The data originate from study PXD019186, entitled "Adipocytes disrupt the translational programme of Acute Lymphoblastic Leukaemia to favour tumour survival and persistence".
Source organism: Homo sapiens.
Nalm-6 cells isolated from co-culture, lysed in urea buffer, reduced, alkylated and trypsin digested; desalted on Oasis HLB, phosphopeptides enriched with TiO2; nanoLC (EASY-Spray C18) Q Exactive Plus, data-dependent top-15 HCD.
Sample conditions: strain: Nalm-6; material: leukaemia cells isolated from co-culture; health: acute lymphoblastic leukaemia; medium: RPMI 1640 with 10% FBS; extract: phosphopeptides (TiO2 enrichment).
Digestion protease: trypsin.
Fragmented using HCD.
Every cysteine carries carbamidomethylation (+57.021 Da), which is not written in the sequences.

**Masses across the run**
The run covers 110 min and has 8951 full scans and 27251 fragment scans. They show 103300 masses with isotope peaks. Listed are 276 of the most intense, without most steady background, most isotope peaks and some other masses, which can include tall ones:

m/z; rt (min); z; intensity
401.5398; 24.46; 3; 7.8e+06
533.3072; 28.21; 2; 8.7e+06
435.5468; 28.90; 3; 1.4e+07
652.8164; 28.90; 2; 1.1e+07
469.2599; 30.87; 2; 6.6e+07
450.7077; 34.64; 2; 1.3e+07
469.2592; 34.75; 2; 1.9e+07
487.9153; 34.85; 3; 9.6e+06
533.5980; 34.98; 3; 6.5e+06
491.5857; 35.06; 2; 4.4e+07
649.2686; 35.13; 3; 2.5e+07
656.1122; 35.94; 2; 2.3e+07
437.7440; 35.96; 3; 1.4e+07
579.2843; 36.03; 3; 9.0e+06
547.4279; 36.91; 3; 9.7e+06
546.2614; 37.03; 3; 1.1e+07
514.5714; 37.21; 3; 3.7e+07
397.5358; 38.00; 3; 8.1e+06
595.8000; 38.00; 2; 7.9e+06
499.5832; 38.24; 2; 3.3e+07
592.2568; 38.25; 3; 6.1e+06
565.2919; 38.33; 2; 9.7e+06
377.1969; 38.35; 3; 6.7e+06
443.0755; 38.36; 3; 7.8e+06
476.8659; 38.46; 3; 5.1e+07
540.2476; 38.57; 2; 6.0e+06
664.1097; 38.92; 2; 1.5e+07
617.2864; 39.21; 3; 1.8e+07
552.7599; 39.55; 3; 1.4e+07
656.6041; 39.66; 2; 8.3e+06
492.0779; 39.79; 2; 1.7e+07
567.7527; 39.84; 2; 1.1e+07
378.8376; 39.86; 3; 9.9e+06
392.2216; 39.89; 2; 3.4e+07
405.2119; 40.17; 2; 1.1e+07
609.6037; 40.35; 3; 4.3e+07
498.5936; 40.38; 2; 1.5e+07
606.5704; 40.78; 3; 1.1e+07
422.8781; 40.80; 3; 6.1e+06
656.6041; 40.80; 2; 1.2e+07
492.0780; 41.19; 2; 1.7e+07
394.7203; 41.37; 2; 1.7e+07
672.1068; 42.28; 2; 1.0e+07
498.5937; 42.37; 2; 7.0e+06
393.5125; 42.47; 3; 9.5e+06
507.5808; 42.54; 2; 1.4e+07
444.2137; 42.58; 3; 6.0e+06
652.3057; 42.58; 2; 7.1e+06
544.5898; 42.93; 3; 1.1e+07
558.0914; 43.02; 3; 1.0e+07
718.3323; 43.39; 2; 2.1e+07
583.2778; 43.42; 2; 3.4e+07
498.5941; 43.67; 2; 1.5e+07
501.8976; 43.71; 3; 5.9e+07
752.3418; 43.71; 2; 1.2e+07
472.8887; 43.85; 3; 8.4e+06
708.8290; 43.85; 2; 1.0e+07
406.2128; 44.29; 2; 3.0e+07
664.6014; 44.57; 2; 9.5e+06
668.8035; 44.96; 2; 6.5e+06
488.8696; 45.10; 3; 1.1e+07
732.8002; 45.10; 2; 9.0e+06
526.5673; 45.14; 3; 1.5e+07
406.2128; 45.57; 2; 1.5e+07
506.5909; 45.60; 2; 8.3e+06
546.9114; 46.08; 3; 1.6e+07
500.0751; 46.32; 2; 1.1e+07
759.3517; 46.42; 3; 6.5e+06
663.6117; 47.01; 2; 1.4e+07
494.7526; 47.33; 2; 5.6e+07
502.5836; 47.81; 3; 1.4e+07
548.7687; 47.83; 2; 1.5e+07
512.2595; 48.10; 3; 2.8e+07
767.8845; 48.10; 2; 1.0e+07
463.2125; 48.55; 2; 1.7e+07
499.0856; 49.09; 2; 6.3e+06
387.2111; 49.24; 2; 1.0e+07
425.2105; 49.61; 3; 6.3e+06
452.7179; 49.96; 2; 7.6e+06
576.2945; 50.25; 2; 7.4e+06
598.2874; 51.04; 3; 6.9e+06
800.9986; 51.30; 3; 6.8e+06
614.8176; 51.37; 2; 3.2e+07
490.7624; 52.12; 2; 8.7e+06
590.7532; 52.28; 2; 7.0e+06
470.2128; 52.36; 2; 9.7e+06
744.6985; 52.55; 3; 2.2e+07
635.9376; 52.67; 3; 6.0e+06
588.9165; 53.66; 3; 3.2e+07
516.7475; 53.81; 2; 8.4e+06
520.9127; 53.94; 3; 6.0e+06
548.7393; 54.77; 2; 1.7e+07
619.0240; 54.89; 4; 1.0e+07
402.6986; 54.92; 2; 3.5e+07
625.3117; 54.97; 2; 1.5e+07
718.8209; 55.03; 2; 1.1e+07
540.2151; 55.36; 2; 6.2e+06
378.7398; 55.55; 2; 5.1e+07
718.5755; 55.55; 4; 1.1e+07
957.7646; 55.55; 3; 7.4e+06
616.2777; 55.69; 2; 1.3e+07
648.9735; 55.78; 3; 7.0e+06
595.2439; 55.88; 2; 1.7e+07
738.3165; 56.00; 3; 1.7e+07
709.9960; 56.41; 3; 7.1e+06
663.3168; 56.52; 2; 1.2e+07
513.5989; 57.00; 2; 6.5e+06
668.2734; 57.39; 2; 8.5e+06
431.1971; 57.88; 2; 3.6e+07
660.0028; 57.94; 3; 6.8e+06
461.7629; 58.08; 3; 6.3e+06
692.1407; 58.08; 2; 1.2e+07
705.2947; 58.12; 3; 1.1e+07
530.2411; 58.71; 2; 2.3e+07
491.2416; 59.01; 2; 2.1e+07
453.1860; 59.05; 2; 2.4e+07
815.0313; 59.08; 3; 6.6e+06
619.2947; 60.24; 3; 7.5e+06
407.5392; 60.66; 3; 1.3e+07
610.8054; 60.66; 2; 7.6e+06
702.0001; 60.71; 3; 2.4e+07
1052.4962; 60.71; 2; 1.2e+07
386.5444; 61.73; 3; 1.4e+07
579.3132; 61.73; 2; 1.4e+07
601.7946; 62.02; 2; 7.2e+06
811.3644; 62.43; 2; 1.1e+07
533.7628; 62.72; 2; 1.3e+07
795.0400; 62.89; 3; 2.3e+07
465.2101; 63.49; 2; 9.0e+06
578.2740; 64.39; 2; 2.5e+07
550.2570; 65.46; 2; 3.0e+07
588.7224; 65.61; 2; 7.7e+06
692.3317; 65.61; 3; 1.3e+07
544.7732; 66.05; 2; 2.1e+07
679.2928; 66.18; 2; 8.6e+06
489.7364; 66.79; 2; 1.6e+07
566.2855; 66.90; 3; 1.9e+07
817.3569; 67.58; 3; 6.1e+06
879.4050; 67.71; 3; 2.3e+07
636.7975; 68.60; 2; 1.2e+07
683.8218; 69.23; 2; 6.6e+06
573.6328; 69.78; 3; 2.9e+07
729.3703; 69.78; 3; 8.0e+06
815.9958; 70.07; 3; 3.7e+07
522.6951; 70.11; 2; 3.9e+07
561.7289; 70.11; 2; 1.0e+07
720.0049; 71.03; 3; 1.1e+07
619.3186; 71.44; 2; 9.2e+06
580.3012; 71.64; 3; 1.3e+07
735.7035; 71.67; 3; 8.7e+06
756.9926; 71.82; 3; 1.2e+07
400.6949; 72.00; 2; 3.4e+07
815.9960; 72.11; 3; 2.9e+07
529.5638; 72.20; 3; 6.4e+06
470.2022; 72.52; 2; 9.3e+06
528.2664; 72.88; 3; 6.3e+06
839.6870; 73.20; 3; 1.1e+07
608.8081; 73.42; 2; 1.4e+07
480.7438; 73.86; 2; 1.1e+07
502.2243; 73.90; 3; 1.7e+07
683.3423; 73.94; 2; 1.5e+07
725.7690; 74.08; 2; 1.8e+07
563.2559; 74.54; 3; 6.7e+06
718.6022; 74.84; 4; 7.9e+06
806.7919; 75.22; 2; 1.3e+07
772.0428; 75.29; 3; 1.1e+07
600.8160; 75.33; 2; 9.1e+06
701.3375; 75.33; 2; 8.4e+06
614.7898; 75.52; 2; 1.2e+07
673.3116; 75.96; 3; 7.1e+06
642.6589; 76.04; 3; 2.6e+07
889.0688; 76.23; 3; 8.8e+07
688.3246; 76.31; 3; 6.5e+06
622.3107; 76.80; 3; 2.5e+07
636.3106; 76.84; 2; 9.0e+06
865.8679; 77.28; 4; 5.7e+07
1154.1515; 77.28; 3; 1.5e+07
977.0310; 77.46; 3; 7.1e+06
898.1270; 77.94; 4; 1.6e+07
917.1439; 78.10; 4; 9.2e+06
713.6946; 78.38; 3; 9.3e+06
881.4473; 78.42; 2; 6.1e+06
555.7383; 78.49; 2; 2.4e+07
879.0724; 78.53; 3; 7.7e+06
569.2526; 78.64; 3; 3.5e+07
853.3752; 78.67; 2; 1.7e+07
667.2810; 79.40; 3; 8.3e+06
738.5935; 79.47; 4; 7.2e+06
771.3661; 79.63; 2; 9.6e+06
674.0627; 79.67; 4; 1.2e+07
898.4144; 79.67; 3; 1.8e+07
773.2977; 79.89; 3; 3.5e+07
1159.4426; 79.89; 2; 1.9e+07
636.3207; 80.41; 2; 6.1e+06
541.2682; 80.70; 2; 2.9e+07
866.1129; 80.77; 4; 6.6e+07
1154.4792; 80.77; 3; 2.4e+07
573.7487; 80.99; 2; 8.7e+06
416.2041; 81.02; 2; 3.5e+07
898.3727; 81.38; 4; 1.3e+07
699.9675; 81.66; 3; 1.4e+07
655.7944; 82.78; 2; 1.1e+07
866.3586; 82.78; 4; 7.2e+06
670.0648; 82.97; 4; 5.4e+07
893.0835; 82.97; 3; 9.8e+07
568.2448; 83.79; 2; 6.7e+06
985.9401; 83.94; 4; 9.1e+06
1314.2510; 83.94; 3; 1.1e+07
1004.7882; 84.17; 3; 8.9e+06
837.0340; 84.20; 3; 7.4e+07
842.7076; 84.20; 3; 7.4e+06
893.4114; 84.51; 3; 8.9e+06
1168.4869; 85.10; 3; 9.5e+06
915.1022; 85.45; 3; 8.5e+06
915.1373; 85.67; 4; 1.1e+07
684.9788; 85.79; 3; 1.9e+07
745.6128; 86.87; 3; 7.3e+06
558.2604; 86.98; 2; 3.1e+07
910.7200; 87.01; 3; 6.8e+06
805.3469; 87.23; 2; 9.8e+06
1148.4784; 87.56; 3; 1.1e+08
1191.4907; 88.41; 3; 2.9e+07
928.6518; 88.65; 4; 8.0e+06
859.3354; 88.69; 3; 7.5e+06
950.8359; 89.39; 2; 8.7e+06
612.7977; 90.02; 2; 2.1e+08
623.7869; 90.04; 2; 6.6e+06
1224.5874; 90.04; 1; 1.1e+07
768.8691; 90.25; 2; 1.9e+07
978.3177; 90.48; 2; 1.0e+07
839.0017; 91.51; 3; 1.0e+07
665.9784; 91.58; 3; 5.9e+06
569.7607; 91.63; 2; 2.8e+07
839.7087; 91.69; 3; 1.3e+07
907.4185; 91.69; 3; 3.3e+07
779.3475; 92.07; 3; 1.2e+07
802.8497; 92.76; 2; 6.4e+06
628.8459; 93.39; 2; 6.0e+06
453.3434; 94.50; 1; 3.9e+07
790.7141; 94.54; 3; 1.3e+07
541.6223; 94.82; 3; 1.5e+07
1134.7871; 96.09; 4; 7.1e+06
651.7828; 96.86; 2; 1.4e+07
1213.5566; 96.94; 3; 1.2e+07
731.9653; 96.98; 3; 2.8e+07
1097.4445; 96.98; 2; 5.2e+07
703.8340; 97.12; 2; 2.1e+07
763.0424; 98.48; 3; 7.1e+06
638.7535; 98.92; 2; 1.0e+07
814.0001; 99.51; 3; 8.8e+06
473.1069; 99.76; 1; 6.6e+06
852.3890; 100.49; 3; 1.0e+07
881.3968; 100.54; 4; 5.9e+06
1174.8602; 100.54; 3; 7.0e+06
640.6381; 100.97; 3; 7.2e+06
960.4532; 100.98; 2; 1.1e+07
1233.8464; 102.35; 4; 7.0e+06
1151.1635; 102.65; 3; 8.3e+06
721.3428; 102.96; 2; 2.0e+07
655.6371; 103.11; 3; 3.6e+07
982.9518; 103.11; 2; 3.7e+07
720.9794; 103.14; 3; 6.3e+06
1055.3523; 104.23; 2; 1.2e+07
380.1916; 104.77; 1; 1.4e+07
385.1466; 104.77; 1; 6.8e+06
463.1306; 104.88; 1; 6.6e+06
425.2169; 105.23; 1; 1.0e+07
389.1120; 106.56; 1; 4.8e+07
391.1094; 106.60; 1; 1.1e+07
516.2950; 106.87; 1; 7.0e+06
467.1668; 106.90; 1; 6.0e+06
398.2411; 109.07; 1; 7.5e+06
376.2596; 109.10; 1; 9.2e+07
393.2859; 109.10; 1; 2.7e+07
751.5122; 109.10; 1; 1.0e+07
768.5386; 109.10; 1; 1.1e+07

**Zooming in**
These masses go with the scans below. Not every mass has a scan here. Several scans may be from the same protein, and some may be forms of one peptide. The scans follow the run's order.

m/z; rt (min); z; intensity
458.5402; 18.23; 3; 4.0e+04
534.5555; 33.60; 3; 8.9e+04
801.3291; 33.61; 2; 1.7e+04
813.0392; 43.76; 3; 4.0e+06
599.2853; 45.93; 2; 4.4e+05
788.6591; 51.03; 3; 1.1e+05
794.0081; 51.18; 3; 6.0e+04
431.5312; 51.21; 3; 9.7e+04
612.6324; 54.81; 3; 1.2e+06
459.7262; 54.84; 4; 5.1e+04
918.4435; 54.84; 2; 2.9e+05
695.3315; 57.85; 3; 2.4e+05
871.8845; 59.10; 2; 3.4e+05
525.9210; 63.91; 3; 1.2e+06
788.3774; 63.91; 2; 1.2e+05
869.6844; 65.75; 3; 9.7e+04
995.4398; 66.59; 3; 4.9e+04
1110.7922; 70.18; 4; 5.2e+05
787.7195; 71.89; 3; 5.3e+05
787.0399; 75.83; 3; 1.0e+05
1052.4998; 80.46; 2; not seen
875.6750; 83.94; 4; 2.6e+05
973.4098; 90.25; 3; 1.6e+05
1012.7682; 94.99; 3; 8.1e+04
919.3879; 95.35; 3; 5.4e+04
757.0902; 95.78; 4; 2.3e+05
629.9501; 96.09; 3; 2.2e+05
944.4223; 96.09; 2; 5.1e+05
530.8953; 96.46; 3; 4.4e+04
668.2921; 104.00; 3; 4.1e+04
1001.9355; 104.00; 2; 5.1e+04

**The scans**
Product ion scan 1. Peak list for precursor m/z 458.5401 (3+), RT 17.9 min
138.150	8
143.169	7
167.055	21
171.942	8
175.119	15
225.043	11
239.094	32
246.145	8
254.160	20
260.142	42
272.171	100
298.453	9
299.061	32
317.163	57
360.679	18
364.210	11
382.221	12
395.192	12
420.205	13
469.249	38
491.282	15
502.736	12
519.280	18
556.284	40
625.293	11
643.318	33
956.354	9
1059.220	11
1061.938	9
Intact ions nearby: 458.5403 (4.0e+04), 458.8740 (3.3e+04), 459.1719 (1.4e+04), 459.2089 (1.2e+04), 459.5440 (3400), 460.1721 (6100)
Interpreted peaks:
  175.119 y1
  254.160 b2
  260.142 b4 2+
  272.171 y2
  317.163 b5 2+
  360.679 b6 2+
  364.210 b3-H2O
  382.221 b3
  395.192 b7-H2O 2+
  469.249 y5-H3PO4
  491.282 a4
  502.736 b10-H3PO4 2+
  519.280 b4
  556.284 y6-H3PO4
  643.318 y7-H3PO4
Suggested sequence: RPQHNSSGAS[Phospho]PR
Conf.: high, 99%
Protein: BUD13 homolog (BUD13, Q9BRD0)

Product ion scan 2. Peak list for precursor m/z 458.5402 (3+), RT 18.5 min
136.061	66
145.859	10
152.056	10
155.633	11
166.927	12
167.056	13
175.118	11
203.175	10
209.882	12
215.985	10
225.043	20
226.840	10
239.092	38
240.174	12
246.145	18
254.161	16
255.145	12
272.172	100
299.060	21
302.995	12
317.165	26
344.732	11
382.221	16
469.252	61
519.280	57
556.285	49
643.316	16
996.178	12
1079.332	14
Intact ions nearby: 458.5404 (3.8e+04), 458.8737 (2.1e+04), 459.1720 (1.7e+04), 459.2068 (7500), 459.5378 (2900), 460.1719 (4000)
The same precursor as scan 1. Recurring here: scan 1's b2, b3, b4, b5 2+, y1 and y2.
Interpreted peaks:
  175.118 y1
  254.161 b2
  255.145 y2-NH3
  272.172 y2
  317.165 b5 2+
  382.221 b3
  469.252 y5-H3PO4
  519.280 b4
  556.285 y6-H3PO4
  643.316 y7-H3PO4
Suggested sequence: RPQHNSSGAS[Phospho]PR
Conf.: high, 99%
Protein: BUD13 homolog (BUD13, Q9BRD0)

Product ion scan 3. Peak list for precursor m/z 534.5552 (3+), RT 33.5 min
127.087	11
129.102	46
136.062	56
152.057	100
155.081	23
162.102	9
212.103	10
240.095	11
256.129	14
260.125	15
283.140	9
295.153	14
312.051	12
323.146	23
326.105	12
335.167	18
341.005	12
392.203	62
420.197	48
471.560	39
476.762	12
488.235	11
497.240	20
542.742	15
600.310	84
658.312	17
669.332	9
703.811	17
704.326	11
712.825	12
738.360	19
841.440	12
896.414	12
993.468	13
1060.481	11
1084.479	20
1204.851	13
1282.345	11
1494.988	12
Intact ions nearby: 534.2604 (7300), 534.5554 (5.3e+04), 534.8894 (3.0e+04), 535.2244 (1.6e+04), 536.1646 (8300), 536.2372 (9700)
Interpreted peaks:
  127.087 a2
  155.081 b2
  212.103 b3
  256.129 int. PGT
  260.125 y3
  283.140 b4
  323.146 int. GGAH
  335.167 y7-H3PO4 2+
  392.203 a5
  420.197 b5
  542.742 y11-H3PO4 2+
  600.310 y6
  669.332 y7-H3PO4
  703.811 y15-H3PO4 2+
  1084.479 y11-H3PO4
Suggested sequence: PGGAHPGTCS[Phospho]PSRPGS
Conf.: fairly high, 95%
Protein: CDK5 regulatory subunit-associated protein 2 (CDK5RAP2, Q96SN8)

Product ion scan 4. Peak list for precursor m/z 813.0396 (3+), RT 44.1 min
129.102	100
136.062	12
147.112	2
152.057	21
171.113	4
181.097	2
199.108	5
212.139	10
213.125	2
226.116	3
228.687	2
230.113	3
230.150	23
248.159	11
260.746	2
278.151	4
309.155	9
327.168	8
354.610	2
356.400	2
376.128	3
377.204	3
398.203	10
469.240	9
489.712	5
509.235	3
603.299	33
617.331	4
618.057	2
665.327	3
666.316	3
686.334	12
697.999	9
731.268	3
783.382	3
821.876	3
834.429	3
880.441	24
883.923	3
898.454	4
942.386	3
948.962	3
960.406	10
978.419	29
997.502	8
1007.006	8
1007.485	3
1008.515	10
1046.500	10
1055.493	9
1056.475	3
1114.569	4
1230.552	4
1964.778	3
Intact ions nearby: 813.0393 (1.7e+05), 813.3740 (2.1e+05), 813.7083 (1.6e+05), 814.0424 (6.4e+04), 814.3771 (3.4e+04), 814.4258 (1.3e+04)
Interpreted peaks:
  129.102 y1-H2O
  147.112 y1
  171.113 int. PT-CO
  181.097 int. PT-H2O
  199.108 int. PT
  212.139 b2-H2O
  213.125 b2-NH3
  226.116 int. PQ
  230.113 int. TQ
  230.150 b2
  248.159 y2
  309.155 int. PTQ-H2O
  327.168 int. PTQ
  376.128 int. PPT[Phospho]
  377.204 y3
  398.203 int. PTQA
  469.240 int. PTQAA
  489.712 y8 2+
  603.299 y5
  617.331 y11-H3PO4 2+
  686.334 y6-H3PO4
  731.268 int. PPT[Phospho]PEE
  783.382 y7-H3PO4
  880.441 y8-H3PO4
  960.406 y8-H2O
  978.419 y8
  1008.515 b11-H3PO4
  1046.500 b20-H3PO4 2+
  1055.493 y20-H3PO4 2+
Suggested sequence: TKPTQAAGPSS[Phospho]PQKPPT[Phospho]PEETK
Conf.: medium, 70%
Close rivals: TKPTQAAGPS[Phospho]SPQKPPT[Phospho]PEETK (very low, 10%); TKPT[Phospho]QAAGPSSPQKPPT[Phospho]PEETK (very low, 10%)
Protein: DNA repair protein XRCC1 (XRCC1, P18887)

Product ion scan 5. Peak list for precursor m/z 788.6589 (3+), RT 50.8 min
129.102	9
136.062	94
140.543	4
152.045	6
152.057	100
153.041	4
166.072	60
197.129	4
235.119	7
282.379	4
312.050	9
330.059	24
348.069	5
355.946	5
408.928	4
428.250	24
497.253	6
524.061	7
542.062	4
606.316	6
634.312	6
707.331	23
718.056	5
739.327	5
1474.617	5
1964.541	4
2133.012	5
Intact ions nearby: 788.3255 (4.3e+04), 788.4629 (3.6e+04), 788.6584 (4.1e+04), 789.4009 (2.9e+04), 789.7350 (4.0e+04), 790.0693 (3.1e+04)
Interpreted peaks:
  129.102 y1-H2O
  235.119 b2
  428.250 y4
  497.253 b4
  606.316 a5
  634.312 b5
Suggested sequence: HPVYHPEEGGDEGGSGYS[Phospho]PPSK isolated at M+1
Conf.: low, 40%
Close rivals: HPVYHPEEGGDEGGSGY[Phospho]SPPSK isolated at M+1 (very low, 10%); HPVYHPEEGGDEGGS[Phospho]GYSPPSK isolated at M+1 (very low, 10%); none of these (low, 40%)
Protein: Centrosomal protein of 152 kDa (CEP152, O94986), if the peptide is right

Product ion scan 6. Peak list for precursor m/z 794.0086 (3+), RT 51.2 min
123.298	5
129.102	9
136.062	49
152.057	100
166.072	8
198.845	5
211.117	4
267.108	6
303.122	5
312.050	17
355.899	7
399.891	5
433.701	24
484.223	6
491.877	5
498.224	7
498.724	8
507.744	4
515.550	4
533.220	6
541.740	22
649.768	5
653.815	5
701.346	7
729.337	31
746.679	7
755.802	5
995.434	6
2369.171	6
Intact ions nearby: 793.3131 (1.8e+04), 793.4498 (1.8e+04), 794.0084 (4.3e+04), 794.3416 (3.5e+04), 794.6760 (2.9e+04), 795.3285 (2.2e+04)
Interpreted peaks:
  129.102 y1-H2O
  267.108 b4 2+
  433.701 b7 2+
  498.224 b8 2+
  498.724 b8 2+ M+1
  533.220 b4
  541.740 b9 2+
  649.768 y12 2+
  701.346 a6
  729.337 b6
  995.434 b8
Suggested sequence: DRTCPVHESPSGIDTSETS[Phospho]PK
Conf.: very low, 30%
Close rivals: DRTCPVHESPSGIDTS[Phospho]ETSPK (very low, 20%); DRTCPVHESPS[Phospho]GIDTSETSPK (very low, 15%); DRTCPVHESPSGIDTSET[Phospho]SPK (very low, 10%); none of these (very low, 25%)
Protein: GON-4-like protein (GON4L, Q3T8J9), if the peptide is right

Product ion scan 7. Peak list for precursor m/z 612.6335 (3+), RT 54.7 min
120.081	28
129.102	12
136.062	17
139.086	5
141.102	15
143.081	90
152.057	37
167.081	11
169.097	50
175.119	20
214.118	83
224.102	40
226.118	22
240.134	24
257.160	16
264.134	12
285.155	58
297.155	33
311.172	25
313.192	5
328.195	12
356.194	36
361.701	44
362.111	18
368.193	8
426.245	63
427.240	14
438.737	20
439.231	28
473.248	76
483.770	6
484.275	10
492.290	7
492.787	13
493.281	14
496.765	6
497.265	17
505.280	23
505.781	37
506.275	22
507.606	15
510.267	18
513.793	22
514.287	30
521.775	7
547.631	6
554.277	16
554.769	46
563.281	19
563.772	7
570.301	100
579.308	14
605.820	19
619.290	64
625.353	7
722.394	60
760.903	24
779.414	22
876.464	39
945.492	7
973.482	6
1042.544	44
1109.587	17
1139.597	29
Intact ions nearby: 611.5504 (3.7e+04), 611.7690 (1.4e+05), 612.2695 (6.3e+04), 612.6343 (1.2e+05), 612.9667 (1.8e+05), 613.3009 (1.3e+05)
Interpreted peaks:
  141.102 int. AP-CO
  143.081 b2
  169.097 int. AP
  175.119 y1
  214.118 b3
  226.118 int. QP
  257.160 a4
  285.155 b4
  297.155 int. PAQ
  328.195 a5
  356.194 b5
  361.701 y7 2+
  362.111 int. PPS[Phospho]
  426.245 y4
  438.737 y9 2+
  473.248 y10-H3PO4 2+
  510.267 b7-H2O
  521.775 y11-H3PO4 2+
  570.301 y12-H3PO4 2+
  605.820 y13-H3PO4 2+
  619.290 y12 2+
  722.394 y7
  779.414 y8
  876.464 y9
  945.492 y10-H3PO4
  1042.544 y11-H3PO4
  1139.597 y12-H3PO4
Suggested sequence: AAAAAATAPPS[Phospho]PGPAQPGPR
Conf.: high, 99%
Protein: Sterile alpha motif domain-containing protein 1 (SAMD1, Q6SPF0)

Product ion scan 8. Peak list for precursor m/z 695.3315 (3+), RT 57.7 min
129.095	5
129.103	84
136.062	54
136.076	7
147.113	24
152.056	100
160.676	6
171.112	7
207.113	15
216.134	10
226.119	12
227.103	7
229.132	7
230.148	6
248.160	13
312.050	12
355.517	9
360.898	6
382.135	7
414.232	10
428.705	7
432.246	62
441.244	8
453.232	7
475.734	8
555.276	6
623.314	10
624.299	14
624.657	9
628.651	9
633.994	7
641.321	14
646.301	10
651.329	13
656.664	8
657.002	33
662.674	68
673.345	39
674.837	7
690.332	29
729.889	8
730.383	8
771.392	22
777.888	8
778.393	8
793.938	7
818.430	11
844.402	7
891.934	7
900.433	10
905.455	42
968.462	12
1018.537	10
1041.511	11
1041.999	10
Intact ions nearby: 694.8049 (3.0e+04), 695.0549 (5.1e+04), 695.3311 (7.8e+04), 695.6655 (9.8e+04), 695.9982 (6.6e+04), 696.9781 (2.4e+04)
Interpreted peaks:
  129.103 y1-H2O
  147.113 y1
  230.148 y2-H2O
  248.160 y2
  414.232 y4-H2O
  432.246 y4
  453.232 y8 2+
  641.321 b6-H3PO4
  662.674 prec-H3PO4 3+
  673.345 y12 2+
  690.332 y6
  729.889 y13 2+
  777.888 b14-H3PO4 2+
  778.393 b14-H3PO4 2+ M+1
  793.938 y14 2+
  818.430 y7
  905.455 y8
  968.462 b9-H3PO4
  1018.537 y9
Suggested sequence: NS[Phospho]SEKLPTELSKEEPSTK
Conf.: medium, 75%
Close rivals: NSS[Phospho]EKLPTELSKEEPSTK (very low, 25%)
Protein: Coilin (COIL, P38432)

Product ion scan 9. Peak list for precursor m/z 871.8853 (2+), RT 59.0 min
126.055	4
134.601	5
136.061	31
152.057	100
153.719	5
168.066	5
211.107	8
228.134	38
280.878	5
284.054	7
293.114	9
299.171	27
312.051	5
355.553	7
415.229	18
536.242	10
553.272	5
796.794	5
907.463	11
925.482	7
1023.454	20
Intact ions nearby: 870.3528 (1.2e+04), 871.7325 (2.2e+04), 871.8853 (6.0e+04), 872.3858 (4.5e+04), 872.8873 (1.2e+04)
Interpreted peaks:
  211.107 b2-NH3
  228.134 b2
  299.171 b3
  415.229 y4
  925.482 y10-H3PO4
  1023.454 y10
Suggested sequence: VQAYEEPSVASS[Phospho]PNGK
Conf.: medium, 65%
Close rivals: VQAYEEPSVAS[Phospho]SPNGK (very low, 15%); VQAYEEPS[Phospho]VASSPNGK (very low, 10%)
Protein: Ribonucleases P/MRP protein subunit POP1 (POP1, Q99575)

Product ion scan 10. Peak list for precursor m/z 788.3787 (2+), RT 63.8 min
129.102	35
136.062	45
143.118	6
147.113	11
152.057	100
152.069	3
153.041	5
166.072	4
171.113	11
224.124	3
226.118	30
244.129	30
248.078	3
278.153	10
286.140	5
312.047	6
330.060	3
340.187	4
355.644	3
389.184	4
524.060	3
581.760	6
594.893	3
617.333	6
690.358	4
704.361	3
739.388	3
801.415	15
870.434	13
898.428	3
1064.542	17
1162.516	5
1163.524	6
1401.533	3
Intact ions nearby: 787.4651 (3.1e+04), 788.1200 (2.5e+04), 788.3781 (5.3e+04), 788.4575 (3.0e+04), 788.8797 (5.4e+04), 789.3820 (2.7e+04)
Interpreted peaks:
  129.102 y1-H2O
  143.118 a2
  147.113 y1
  171.113 b2
  278.153 y2
  286.140 b3
  340.187 int. PIE
  389.184 y3-H2O
  581.760 y10 2+
  617.333 y5
  704.361 y6
  739.388 prec-H3PO4 2+
  801.415 y7
  870.434 y8-H3PO4
  1064.542 y10-H3PO4
  1162.516 y10
  1163.524 y10 M+1
Suggested sequence: AVDKPPS[Phospho]PSPIEMK
Conf.: high, 99%
Protein: BCL11 transcription factor A (BCL11A, Q9H165)

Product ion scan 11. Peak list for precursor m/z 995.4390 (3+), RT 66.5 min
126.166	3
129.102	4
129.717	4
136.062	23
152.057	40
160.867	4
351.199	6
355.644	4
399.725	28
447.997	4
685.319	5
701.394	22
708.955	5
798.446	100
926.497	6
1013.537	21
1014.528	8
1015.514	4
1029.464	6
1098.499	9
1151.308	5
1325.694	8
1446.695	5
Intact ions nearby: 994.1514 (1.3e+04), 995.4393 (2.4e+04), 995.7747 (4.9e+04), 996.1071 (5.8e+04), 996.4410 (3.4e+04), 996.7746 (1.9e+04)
Interpreted peaks:
  351.199 y7 2+
  399.725 y8 2+
  685.319 b6
  701.394 y7
  798.446 y8
  926.497 y9
  1013.537 y10
  1098.499 b11-H3PO4
  1325.694 y13
Suggested sequence: TKDQPDGSSLS[Phospho]PAQS[Phospho]PSQSQPPAASSLR
Conf.: low, 50%
Close rivals: TKDQPDGSS[Phospho]LSPAQS[Phospho]PSQSQPPAASSLR (very low, 10%); TKDQPDGS[Phospho]SLSPAQS[Phospho]PSQSQPPAASSLR (very low, 10%); none of these (very low, 30%)
Protein: Myosin phosphatase Rho-interacting protein (MPRIP, Q6WCQ1), if the peptide is right

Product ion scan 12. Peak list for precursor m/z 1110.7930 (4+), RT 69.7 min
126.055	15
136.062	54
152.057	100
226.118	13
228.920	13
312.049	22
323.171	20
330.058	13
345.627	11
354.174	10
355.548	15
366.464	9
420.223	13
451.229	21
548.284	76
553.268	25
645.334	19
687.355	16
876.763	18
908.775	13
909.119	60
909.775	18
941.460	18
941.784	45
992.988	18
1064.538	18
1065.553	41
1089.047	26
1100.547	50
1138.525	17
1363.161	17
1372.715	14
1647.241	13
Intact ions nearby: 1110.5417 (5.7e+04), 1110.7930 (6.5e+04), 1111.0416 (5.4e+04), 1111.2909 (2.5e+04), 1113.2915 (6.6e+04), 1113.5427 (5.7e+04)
Interpreted peaks: no assignments
Suggested sequence: no confident match

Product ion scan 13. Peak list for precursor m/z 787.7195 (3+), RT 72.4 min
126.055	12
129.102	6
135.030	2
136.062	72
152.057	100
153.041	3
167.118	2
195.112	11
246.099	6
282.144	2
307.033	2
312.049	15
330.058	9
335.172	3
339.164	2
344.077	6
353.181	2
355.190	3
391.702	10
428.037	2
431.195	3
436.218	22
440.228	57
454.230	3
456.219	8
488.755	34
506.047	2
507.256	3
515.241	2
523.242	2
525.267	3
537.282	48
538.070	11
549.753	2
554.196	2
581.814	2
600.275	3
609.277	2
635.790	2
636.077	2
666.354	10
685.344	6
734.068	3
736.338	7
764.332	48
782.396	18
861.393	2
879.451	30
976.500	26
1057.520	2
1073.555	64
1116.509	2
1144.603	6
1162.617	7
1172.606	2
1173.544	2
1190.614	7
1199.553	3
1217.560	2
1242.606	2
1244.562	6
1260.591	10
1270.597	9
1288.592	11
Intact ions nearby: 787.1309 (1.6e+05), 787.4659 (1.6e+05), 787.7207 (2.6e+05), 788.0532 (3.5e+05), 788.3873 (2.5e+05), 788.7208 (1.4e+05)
Interpreted peaks:
  167.118 int. PP-CO
  195.112 int. PP
  282.144 int. PPS
  353.181 int. PPSA
  391.702 y7 2+
  431.195 b7 2+
  440.228 y8 2+
  454.230 int. PPSAT
  456.219 b4-H3PO4
  488.755 y9 2+
  523.242 b9 2+
  525.267 int. PPSATA
  537.282 y10 2+
  549.753 b10-H2O 2+
  554.196 b4
  600.275 b11-H2O 2+
  609.277 b11 2+
  635.790 b12-H2O 2+
  666.354 b6-H3PO4
  685.344 y6
  736.338 a6
  764.332 b6
  782.396 y7
  861.393 b7
  879.451 y8
  976.500 y9
  1073.555 y10
  1116.509 b10
  1144.603 y11
  1190.614 b12-H3PO4
  1199.553 b11-H2O
  1217.560 b11
  1260.591 a12
  1288.592 b12
Suggested sequence: TRS[Phospho]EPLPPSATAPPPPGPMQPR
Conf.: low, 60%
Close rivals: T[Phospho]RSEPLPPSATAPPPPGPMQPR (very low, 35%)
Protein: Histone deacetylase 7 (HDAC7, Q8WUI4)

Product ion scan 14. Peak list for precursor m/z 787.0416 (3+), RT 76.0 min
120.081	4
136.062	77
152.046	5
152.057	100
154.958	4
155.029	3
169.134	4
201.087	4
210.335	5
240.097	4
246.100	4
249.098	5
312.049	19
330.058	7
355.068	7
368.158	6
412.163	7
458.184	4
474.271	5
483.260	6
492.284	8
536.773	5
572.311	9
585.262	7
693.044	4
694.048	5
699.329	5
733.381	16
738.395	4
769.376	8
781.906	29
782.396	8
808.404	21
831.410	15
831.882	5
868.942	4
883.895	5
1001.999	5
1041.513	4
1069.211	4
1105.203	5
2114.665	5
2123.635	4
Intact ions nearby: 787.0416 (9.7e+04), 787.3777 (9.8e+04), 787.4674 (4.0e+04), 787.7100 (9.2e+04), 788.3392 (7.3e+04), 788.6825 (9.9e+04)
Interpreted peaks:
  201.087 b2
  458.184 b4
  585.262 y10 2+
  699.329 b6
  733.381 y14-H3PO4 2+
  781.906 y15-H3PO4 2+
  808.404 y7
Suggested sequence: AEEQQLPPPLSPPS[Phospho]PSTPNHR
Conf.: medium, 80%
Close rivals: AEEQQLPPPLS[Phospho]PPSPSTPNHR (very low, 10%)
Protein: Myosin phosphatase Rho-interacting protein (MPRIP, Q6WCQ1)

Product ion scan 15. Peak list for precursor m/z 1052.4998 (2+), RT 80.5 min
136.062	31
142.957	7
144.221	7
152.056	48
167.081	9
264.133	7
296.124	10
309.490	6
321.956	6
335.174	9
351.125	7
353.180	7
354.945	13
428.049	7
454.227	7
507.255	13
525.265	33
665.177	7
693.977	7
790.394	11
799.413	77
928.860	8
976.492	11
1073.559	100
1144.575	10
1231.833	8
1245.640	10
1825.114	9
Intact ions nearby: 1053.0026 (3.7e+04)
Interpreted peaks:
  296.124 b3-H3PO4
  353.180 int. PPSA
  454.227 int. PPSAT
  525.265 int. PPSATA
  790.394 y16-H2O 2+
  799.413 y16 2+
  976.492 y9
  1073.559 y10
  1144.575 y11
  1245.640 y12
Suggested sequence: S[Phospho]EPLPPSATAPPPPGPMQPR
Conf.: fairly high, 90%
Protein: Histone deacetylase 7 (HDAC7, Q8WUI4)

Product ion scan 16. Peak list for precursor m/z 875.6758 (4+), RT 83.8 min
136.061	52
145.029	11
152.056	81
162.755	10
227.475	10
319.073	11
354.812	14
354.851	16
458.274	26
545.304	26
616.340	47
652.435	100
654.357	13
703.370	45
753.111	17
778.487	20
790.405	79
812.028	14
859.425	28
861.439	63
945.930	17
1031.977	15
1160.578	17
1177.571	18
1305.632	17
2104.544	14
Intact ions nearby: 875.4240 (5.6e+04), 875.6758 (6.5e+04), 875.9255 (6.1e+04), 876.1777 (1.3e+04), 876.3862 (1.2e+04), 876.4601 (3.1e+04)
Interpreted peaks:
  458.274 y4
  545.304 y5
  616.340 y6
  703.370 y7
  790.405 y8
  861.439 y9
  945.930 b19-H2O 2+
  1031.977 b21-H2O 2+
  1177.571 y13
  1305.632 y14
Suggested sequence: INKTS[Phospho]PVTASDPAGPSYAAATLQASSAASSASPVSR isolated at M+1
Conf.: very low, 35%
Close rivals: INKTSPVTAS[Phospho]DPAGPSYAAATLQASSAASSASPVSR isolated at M+1 (very low, 10%); INKT[Phospho]SPVTASDPAGPSYAAATLQASSAASSASPVSR isolated at M+1 (very low, 5%); none of these (low, 50%)
Protein: DNA repair protein XRCC1 (XRCC1, P18887), if the peptide is right

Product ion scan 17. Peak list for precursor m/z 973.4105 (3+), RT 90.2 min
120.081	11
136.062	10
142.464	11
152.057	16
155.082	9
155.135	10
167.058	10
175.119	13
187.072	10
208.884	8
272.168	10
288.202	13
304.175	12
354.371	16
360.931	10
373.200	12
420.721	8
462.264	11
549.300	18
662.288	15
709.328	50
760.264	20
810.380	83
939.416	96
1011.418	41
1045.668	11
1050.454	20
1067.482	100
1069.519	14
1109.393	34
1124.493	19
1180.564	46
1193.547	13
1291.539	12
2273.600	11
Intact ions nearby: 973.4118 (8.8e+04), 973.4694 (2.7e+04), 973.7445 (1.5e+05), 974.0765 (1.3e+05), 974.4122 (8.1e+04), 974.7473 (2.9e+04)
Interpreted peaks:
  120.081 imm F
  175.119 y1
  187.072 int. GE
  288.202 y2
  304.175 b2
  373.200 b3-H3PO4
  462.264 y4
  549.300 y5
  662.288 b6-H3PO4
  709.328 y6
  760.264 b6
  810.380 y7
  939.416 y8
  1011.418 b9-H3PO4
  1050.454 y9-NH3
  1067.482 y9
  1109.393 b9
  1124.493 b10-H3PO4
  1180.564 y10
Suggested sequence: RFS[Phospho]SSDFSDLSNGEELQETCSSSLR
Conf.: low, 60%
Close rivals: RFSS[Phospho]SDFSDLSNGEELQETCSSSLR (very low, 25%); RFSSS[Phospho]DFSDLSNGEELQETCSSSLR (very low, 10%)
Protein: Nuclear autoantigen Sp-100 (SP100, P23497)

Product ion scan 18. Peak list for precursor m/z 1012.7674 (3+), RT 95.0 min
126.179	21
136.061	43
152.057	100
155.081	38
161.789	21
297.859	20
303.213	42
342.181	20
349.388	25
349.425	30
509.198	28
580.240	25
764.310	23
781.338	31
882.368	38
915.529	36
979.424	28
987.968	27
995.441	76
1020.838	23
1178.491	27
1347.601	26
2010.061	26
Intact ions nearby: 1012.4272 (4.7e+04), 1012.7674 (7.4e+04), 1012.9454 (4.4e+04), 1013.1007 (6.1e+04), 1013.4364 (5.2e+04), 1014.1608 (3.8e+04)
Interpreted peaks:
  509.198 y4
  580.240 y5
  764.310 b7-NH3
  781.338 b7
  882.368 y8
  995.441 y9
Suggested sequence: TSTYDNVPSLPGS[Phospho]PGEEASALSSQACDSK isolated at M+1
Conf.: very low, 35%
Close rivals: TSTYDNVPS[Phospho]LPGSPGEEASALSSQACDSK isolated at M+1 (very low, 15%); TSTYDNVPSLPGSPGEEAS[Phospho]ALSSQACDSK isolated at M+1 (very low, 10%); none of these (low, 40%)
Protein: Rho GTPase-activating protein 25 (ARHGAP25, P42331), if the peptide is right

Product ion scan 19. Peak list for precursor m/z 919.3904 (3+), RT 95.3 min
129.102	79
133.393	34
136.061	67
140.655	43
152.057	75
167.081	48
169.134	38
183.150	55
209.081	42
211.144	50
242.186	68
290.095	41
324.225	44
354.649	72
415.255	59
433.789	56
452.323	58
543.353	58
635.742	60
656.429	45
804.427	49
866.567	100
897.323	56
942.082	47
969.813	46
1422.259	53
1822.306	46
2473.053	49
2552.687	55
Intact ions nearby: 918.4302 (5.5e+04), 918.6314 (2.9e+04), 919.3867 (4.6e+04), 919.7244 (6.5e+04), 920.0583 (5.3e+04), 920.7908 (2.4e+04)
Interpreted peaks:
  415.255 y4
  433.789 y8 2+
  543.353 y5
  656.429 y6
  866.567 y8
Suggested sequence: S[Phospho]KDEEEDEESDDADDTPILKPVSL
Conf.: low, 40%
Close rivals: SKDEEEDEES[Phospho]DDADDTPILKPVSL (very low, 10%); SKDEEEDEESDDADDT[Phospho]PILKPVSL (very low, 10%); none of these (low, 40%)
Protein: Histone acetyltransferase KAT6A (KAT6A, Q92794), if the peptide is right

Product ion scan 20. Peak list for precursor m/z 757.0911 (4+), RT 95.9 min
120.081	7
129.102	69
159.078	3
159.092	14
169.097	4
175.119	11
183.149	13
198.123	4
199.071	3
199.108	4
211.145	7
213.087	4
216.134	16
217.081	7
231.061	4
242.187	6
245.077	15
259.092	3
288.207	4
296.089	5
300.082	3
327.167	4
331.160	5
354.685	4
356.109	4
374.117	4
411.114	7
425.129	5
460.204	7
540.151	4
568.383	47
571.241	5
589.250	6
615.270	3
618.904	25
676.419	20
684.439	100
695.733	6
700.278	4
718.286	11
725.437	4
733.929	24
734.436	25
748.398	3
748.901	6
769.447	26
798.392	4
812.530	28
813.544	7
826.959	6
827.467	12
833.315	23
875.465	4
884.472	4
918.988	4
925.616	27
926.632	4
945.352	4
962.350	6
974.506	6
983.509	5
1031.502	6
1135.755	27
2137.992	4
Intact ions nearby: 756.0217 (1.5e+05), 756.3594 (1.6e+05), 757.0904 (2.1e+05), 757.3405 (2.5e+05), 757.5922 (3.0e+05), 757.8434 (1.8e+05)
Interpreted peaks:
  175.119 y1
  183.149 int. PI-CO
  198.123 b2-H2O
  199.071 int. DT-H2O
  199.108 b2-NH3
  211.145 int. PI
  216.134 b2
  217.081 int. DT
  231.061 int. DD
  242.187 int. LK
  245.077 int. DE
  259.092 int. EE
  288.207 y2
  331.160 b3
  356.109 int. DEE-H2O
  374.117 int. DEE
  460.204 b4
  568.383 y10 2+
  571.241 b5-H2O
  589.250 b5
  618.904 y11 2+
  676.419 y12 2+
  684.439 y6
  695.733 b12-H3PO4 2+
  700.278 b6-H2O
  718.286 b6
  733.929 y13 2+
  734.436 y13 2+ M+1
  769.447 y14 2+
  812.530 y7
  826.959 y15 2+
  827.467 y15 2+ M+1
  833.315 b7
  875.465 y16-H2O 2+
  884.472 y16 2+
  918.988 y17-H3PO4 2+
  925.616 y8
  945.352 b17-H3PO4 2+
  962.350 b8
  983.509 y18-H3PO4 2+
  1135.755 y10
Suggested sequence: SKDEEEDEES[Phospho]DDADDTPILKPVSLLR
Conf.: high, 99%
Protein: Histone acetyltransferase KAT6A (KAT6A, Q92794)

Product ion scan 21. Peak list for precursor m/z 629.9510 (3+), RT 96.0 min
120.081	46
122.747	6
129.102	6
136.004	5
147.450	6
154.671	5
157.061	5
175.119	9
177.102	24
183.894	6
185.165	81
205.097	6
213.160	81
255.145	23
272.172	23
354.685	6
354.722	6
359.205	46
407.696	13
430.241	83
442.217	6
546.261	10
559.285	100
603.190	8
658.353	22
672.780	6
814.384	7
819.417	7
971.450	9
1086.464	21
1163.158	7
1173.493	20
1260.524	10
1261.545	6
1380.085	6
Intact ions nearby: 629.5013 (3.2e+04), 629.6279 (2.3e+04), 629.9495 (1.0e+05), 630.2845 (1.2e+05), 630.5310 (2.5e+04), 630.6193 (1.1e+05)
Interpreted peaks:
  120.081 imm F
  175.119 y1
  177.102 int. GF-CO
  185.165 a2
  205.097 int. GF
  213.160 b2
  255.145 y2-NH3
  272.172 y2
  359.205 y3
  430.241 y4
  559.285 y5
  658.353 y6
  971.450 y9-H3PO4
  1086.464 y10-H3PO4
  1173.493 y11-H3PO4
Suggested sequence: VLLGFSSDES[Phospho]DVEASPR
Conf.: fairly high, 95%
Protein: Inner nuclear membrane protein Man1 (LEMD3, Q9Y2U8)

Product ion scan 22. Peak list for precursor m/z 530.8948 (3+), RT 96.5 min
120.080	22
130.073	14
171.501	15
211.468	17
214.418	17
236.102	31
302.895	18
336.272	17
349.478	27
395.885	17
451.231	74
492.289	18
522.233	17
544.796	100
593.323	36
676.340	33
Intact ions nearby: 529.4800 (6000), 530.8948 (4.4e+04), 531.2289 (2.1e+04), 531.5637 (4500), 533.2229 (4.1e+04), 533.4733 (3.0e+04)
Interpreted peaks:
  120.080 imm F
  395.885 y10 3+
  492.289 y4
  544.796 y9 2+
  593.323 y10 2+
Suggested sequence: AS[Phospho]S[Phospho]PPDRIDIFGR
Conf.: fairly high, 90%
Protein: Arginine and glutamate-rich protein 1 (ARGLU1, Q9NWB6)

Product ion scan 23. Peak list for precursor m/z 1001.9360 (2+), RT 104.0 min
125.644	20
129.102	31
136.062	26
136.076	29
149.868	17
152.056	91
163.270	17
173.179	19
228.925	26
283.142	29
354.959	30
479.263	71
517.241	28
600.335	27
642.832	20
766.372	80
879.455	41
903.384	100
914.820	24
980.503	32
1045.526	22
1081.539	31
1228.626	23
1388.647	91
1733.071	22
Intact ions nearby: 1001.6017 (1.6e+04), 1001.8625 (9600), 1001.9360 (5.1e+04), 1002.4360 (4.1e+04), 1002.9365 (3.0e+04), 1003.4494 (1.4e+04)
Interpreted peaks:
  129.102 y1-H2O
  136.076 imm Y
  479.263 y4
  517.241 b5-H3PO4
  766.372 y7
  879.455 y8
  980.503 y9
  1228.626 y11
  1388.647 y12
Suggested sequence: YAS[Phospho]NVCFTTLGTEFGQK
Conf.: fairly high, 90%
Protein: Sacsin (SACS, Q9NZJ4)

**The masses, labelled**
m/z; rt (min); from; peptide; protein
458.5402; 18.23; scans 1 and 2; RPQHNSSGAS[Phospho]PR; BUD13
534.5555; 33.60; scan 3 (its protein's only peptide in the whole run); PGGAHPGTCS[Phospho]PSRPGS; CDK5RAP2 (rests on one peptide)
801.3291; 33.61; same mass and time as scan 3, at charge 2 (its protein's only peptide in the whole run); PGGAHPGTCS[Phospho]PSRPGS; CDK5RAP2 (rests on one peptide)
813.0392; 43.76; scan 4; TKPTQAAGPSS[Phospho]PQKPPT[Phospho]PEETK (site uncertain); XRCC1
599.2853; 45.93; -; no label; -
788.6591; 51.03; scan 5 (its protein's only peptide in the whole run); HPVYHPEEGGDEGGSGYS[Phospho]PPSK isolated at M+1 (only a guess); CEP152, if the peptide is right (rests on one peptide)
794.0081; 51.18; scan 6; DRTCPVHESPSGIDTSETS[Phospho]PK (only a guess); GON4L, if the peptide is right
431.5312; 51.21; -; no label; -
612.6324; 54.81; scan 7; AAAAAATAPPS[Phospho]PGPAQPGPR; SAMD1
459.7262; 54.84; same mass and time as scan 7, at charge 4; AAAAAATAPPS[Phospho]PGPAQPGPR; SAMD1
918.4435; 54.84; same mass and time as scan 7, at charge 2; AAAAAATAPPS[Phospho]PGPAQPGPR; SAMD1
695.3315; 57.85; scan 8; NS[Phospho]SEKLPTELSKEEPSTK (site uncertain); COIL
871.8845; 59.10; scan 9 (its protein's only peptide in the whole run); VQAYEEPSVASS[Phospho]PNGK (site uncertain); POP1 (rests on one peptide)
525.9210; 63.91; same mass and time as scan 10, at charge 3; AVDKPPS[Phospho]PSPIEMK; BCL11A
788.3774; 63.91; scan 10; AVDKPPS[Phospho]PSPIEMK; BCL11A
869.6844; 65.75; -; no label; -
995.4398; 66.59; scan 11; TKDQPDGSSLS[Phospho]PAQS[Phospho]PSQSQPPAASSLR (only a guess); MPRIP, if the peptide is right
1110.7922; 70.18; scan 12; no label; -
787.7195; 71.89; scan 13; TRS[Phospho]EPLPPSATAPPPPGPMQPR (site uncertain); HDAC7
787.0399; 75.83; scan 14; AEEQQLPPPLSPPS[Phospho]PSTPNHR (site uncertain); MPRIP
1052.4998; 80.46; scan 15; S[Phospho]EPLPPSATAPPPPGPMQPR; HDAC7
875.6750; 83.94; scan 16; INKTS[Phospho]PVTASDPAGPSYAAATLQASSAASSASPVSR isolated at M+1 (only a guess); XRCC1, if the peptide is right
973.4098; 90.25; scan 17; RFS[Phospho]SSDFSDLSNGEELQETCSSSLR (site uncertain); SP100
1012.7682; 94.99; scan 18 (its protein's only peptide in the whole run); TSTYDNVPSLPGS[Phospho]PGEEASALSSQACDSK isolated at M+1 (only a guess); ARHGAP25, if the peptide is right (rests on one peptide)
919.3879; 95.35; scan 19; S[Phospho]KDEEEDEESDDADDTPILKPVSL (only a guess); KAT6A, if the peptide is right
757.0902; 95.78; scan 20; SKDEEEDEES[Phospho]DDADDTPILKPVSLLR; KAT6A
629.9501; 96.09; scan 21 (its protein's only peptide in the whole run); VLLGFSSDES[Phospho]DVEASPR; LEMD3 (rests on one peptide)
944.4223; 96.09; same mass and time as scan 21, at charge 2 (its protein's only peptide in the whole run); VLLGFSSDES[Phospho]DVEASPR; LEMD3 (rests on one peptide)
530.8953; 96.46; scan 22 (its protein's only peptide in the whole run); AS[Phospho]S[Phospho]PPDRIDIFGR; ARGLU1 (rests on one peptide)
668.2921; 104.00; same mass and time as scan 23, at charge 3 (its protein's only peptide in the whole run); YAS[Phospho]NVCFTTLGTEFGQK; SACS (rests on one peptide)
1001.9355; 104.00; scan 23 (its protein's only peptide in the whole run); YAS[Phospho]NVCFTTLGTEFGQK; SACS (rests on one peptide)

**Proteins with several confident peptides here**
- Scans 13 and 15: 2 peptides of Histone deacetylase 7 (HDAC7, Q8WUI4). These scans cover residues 356-377 of its 952 residues.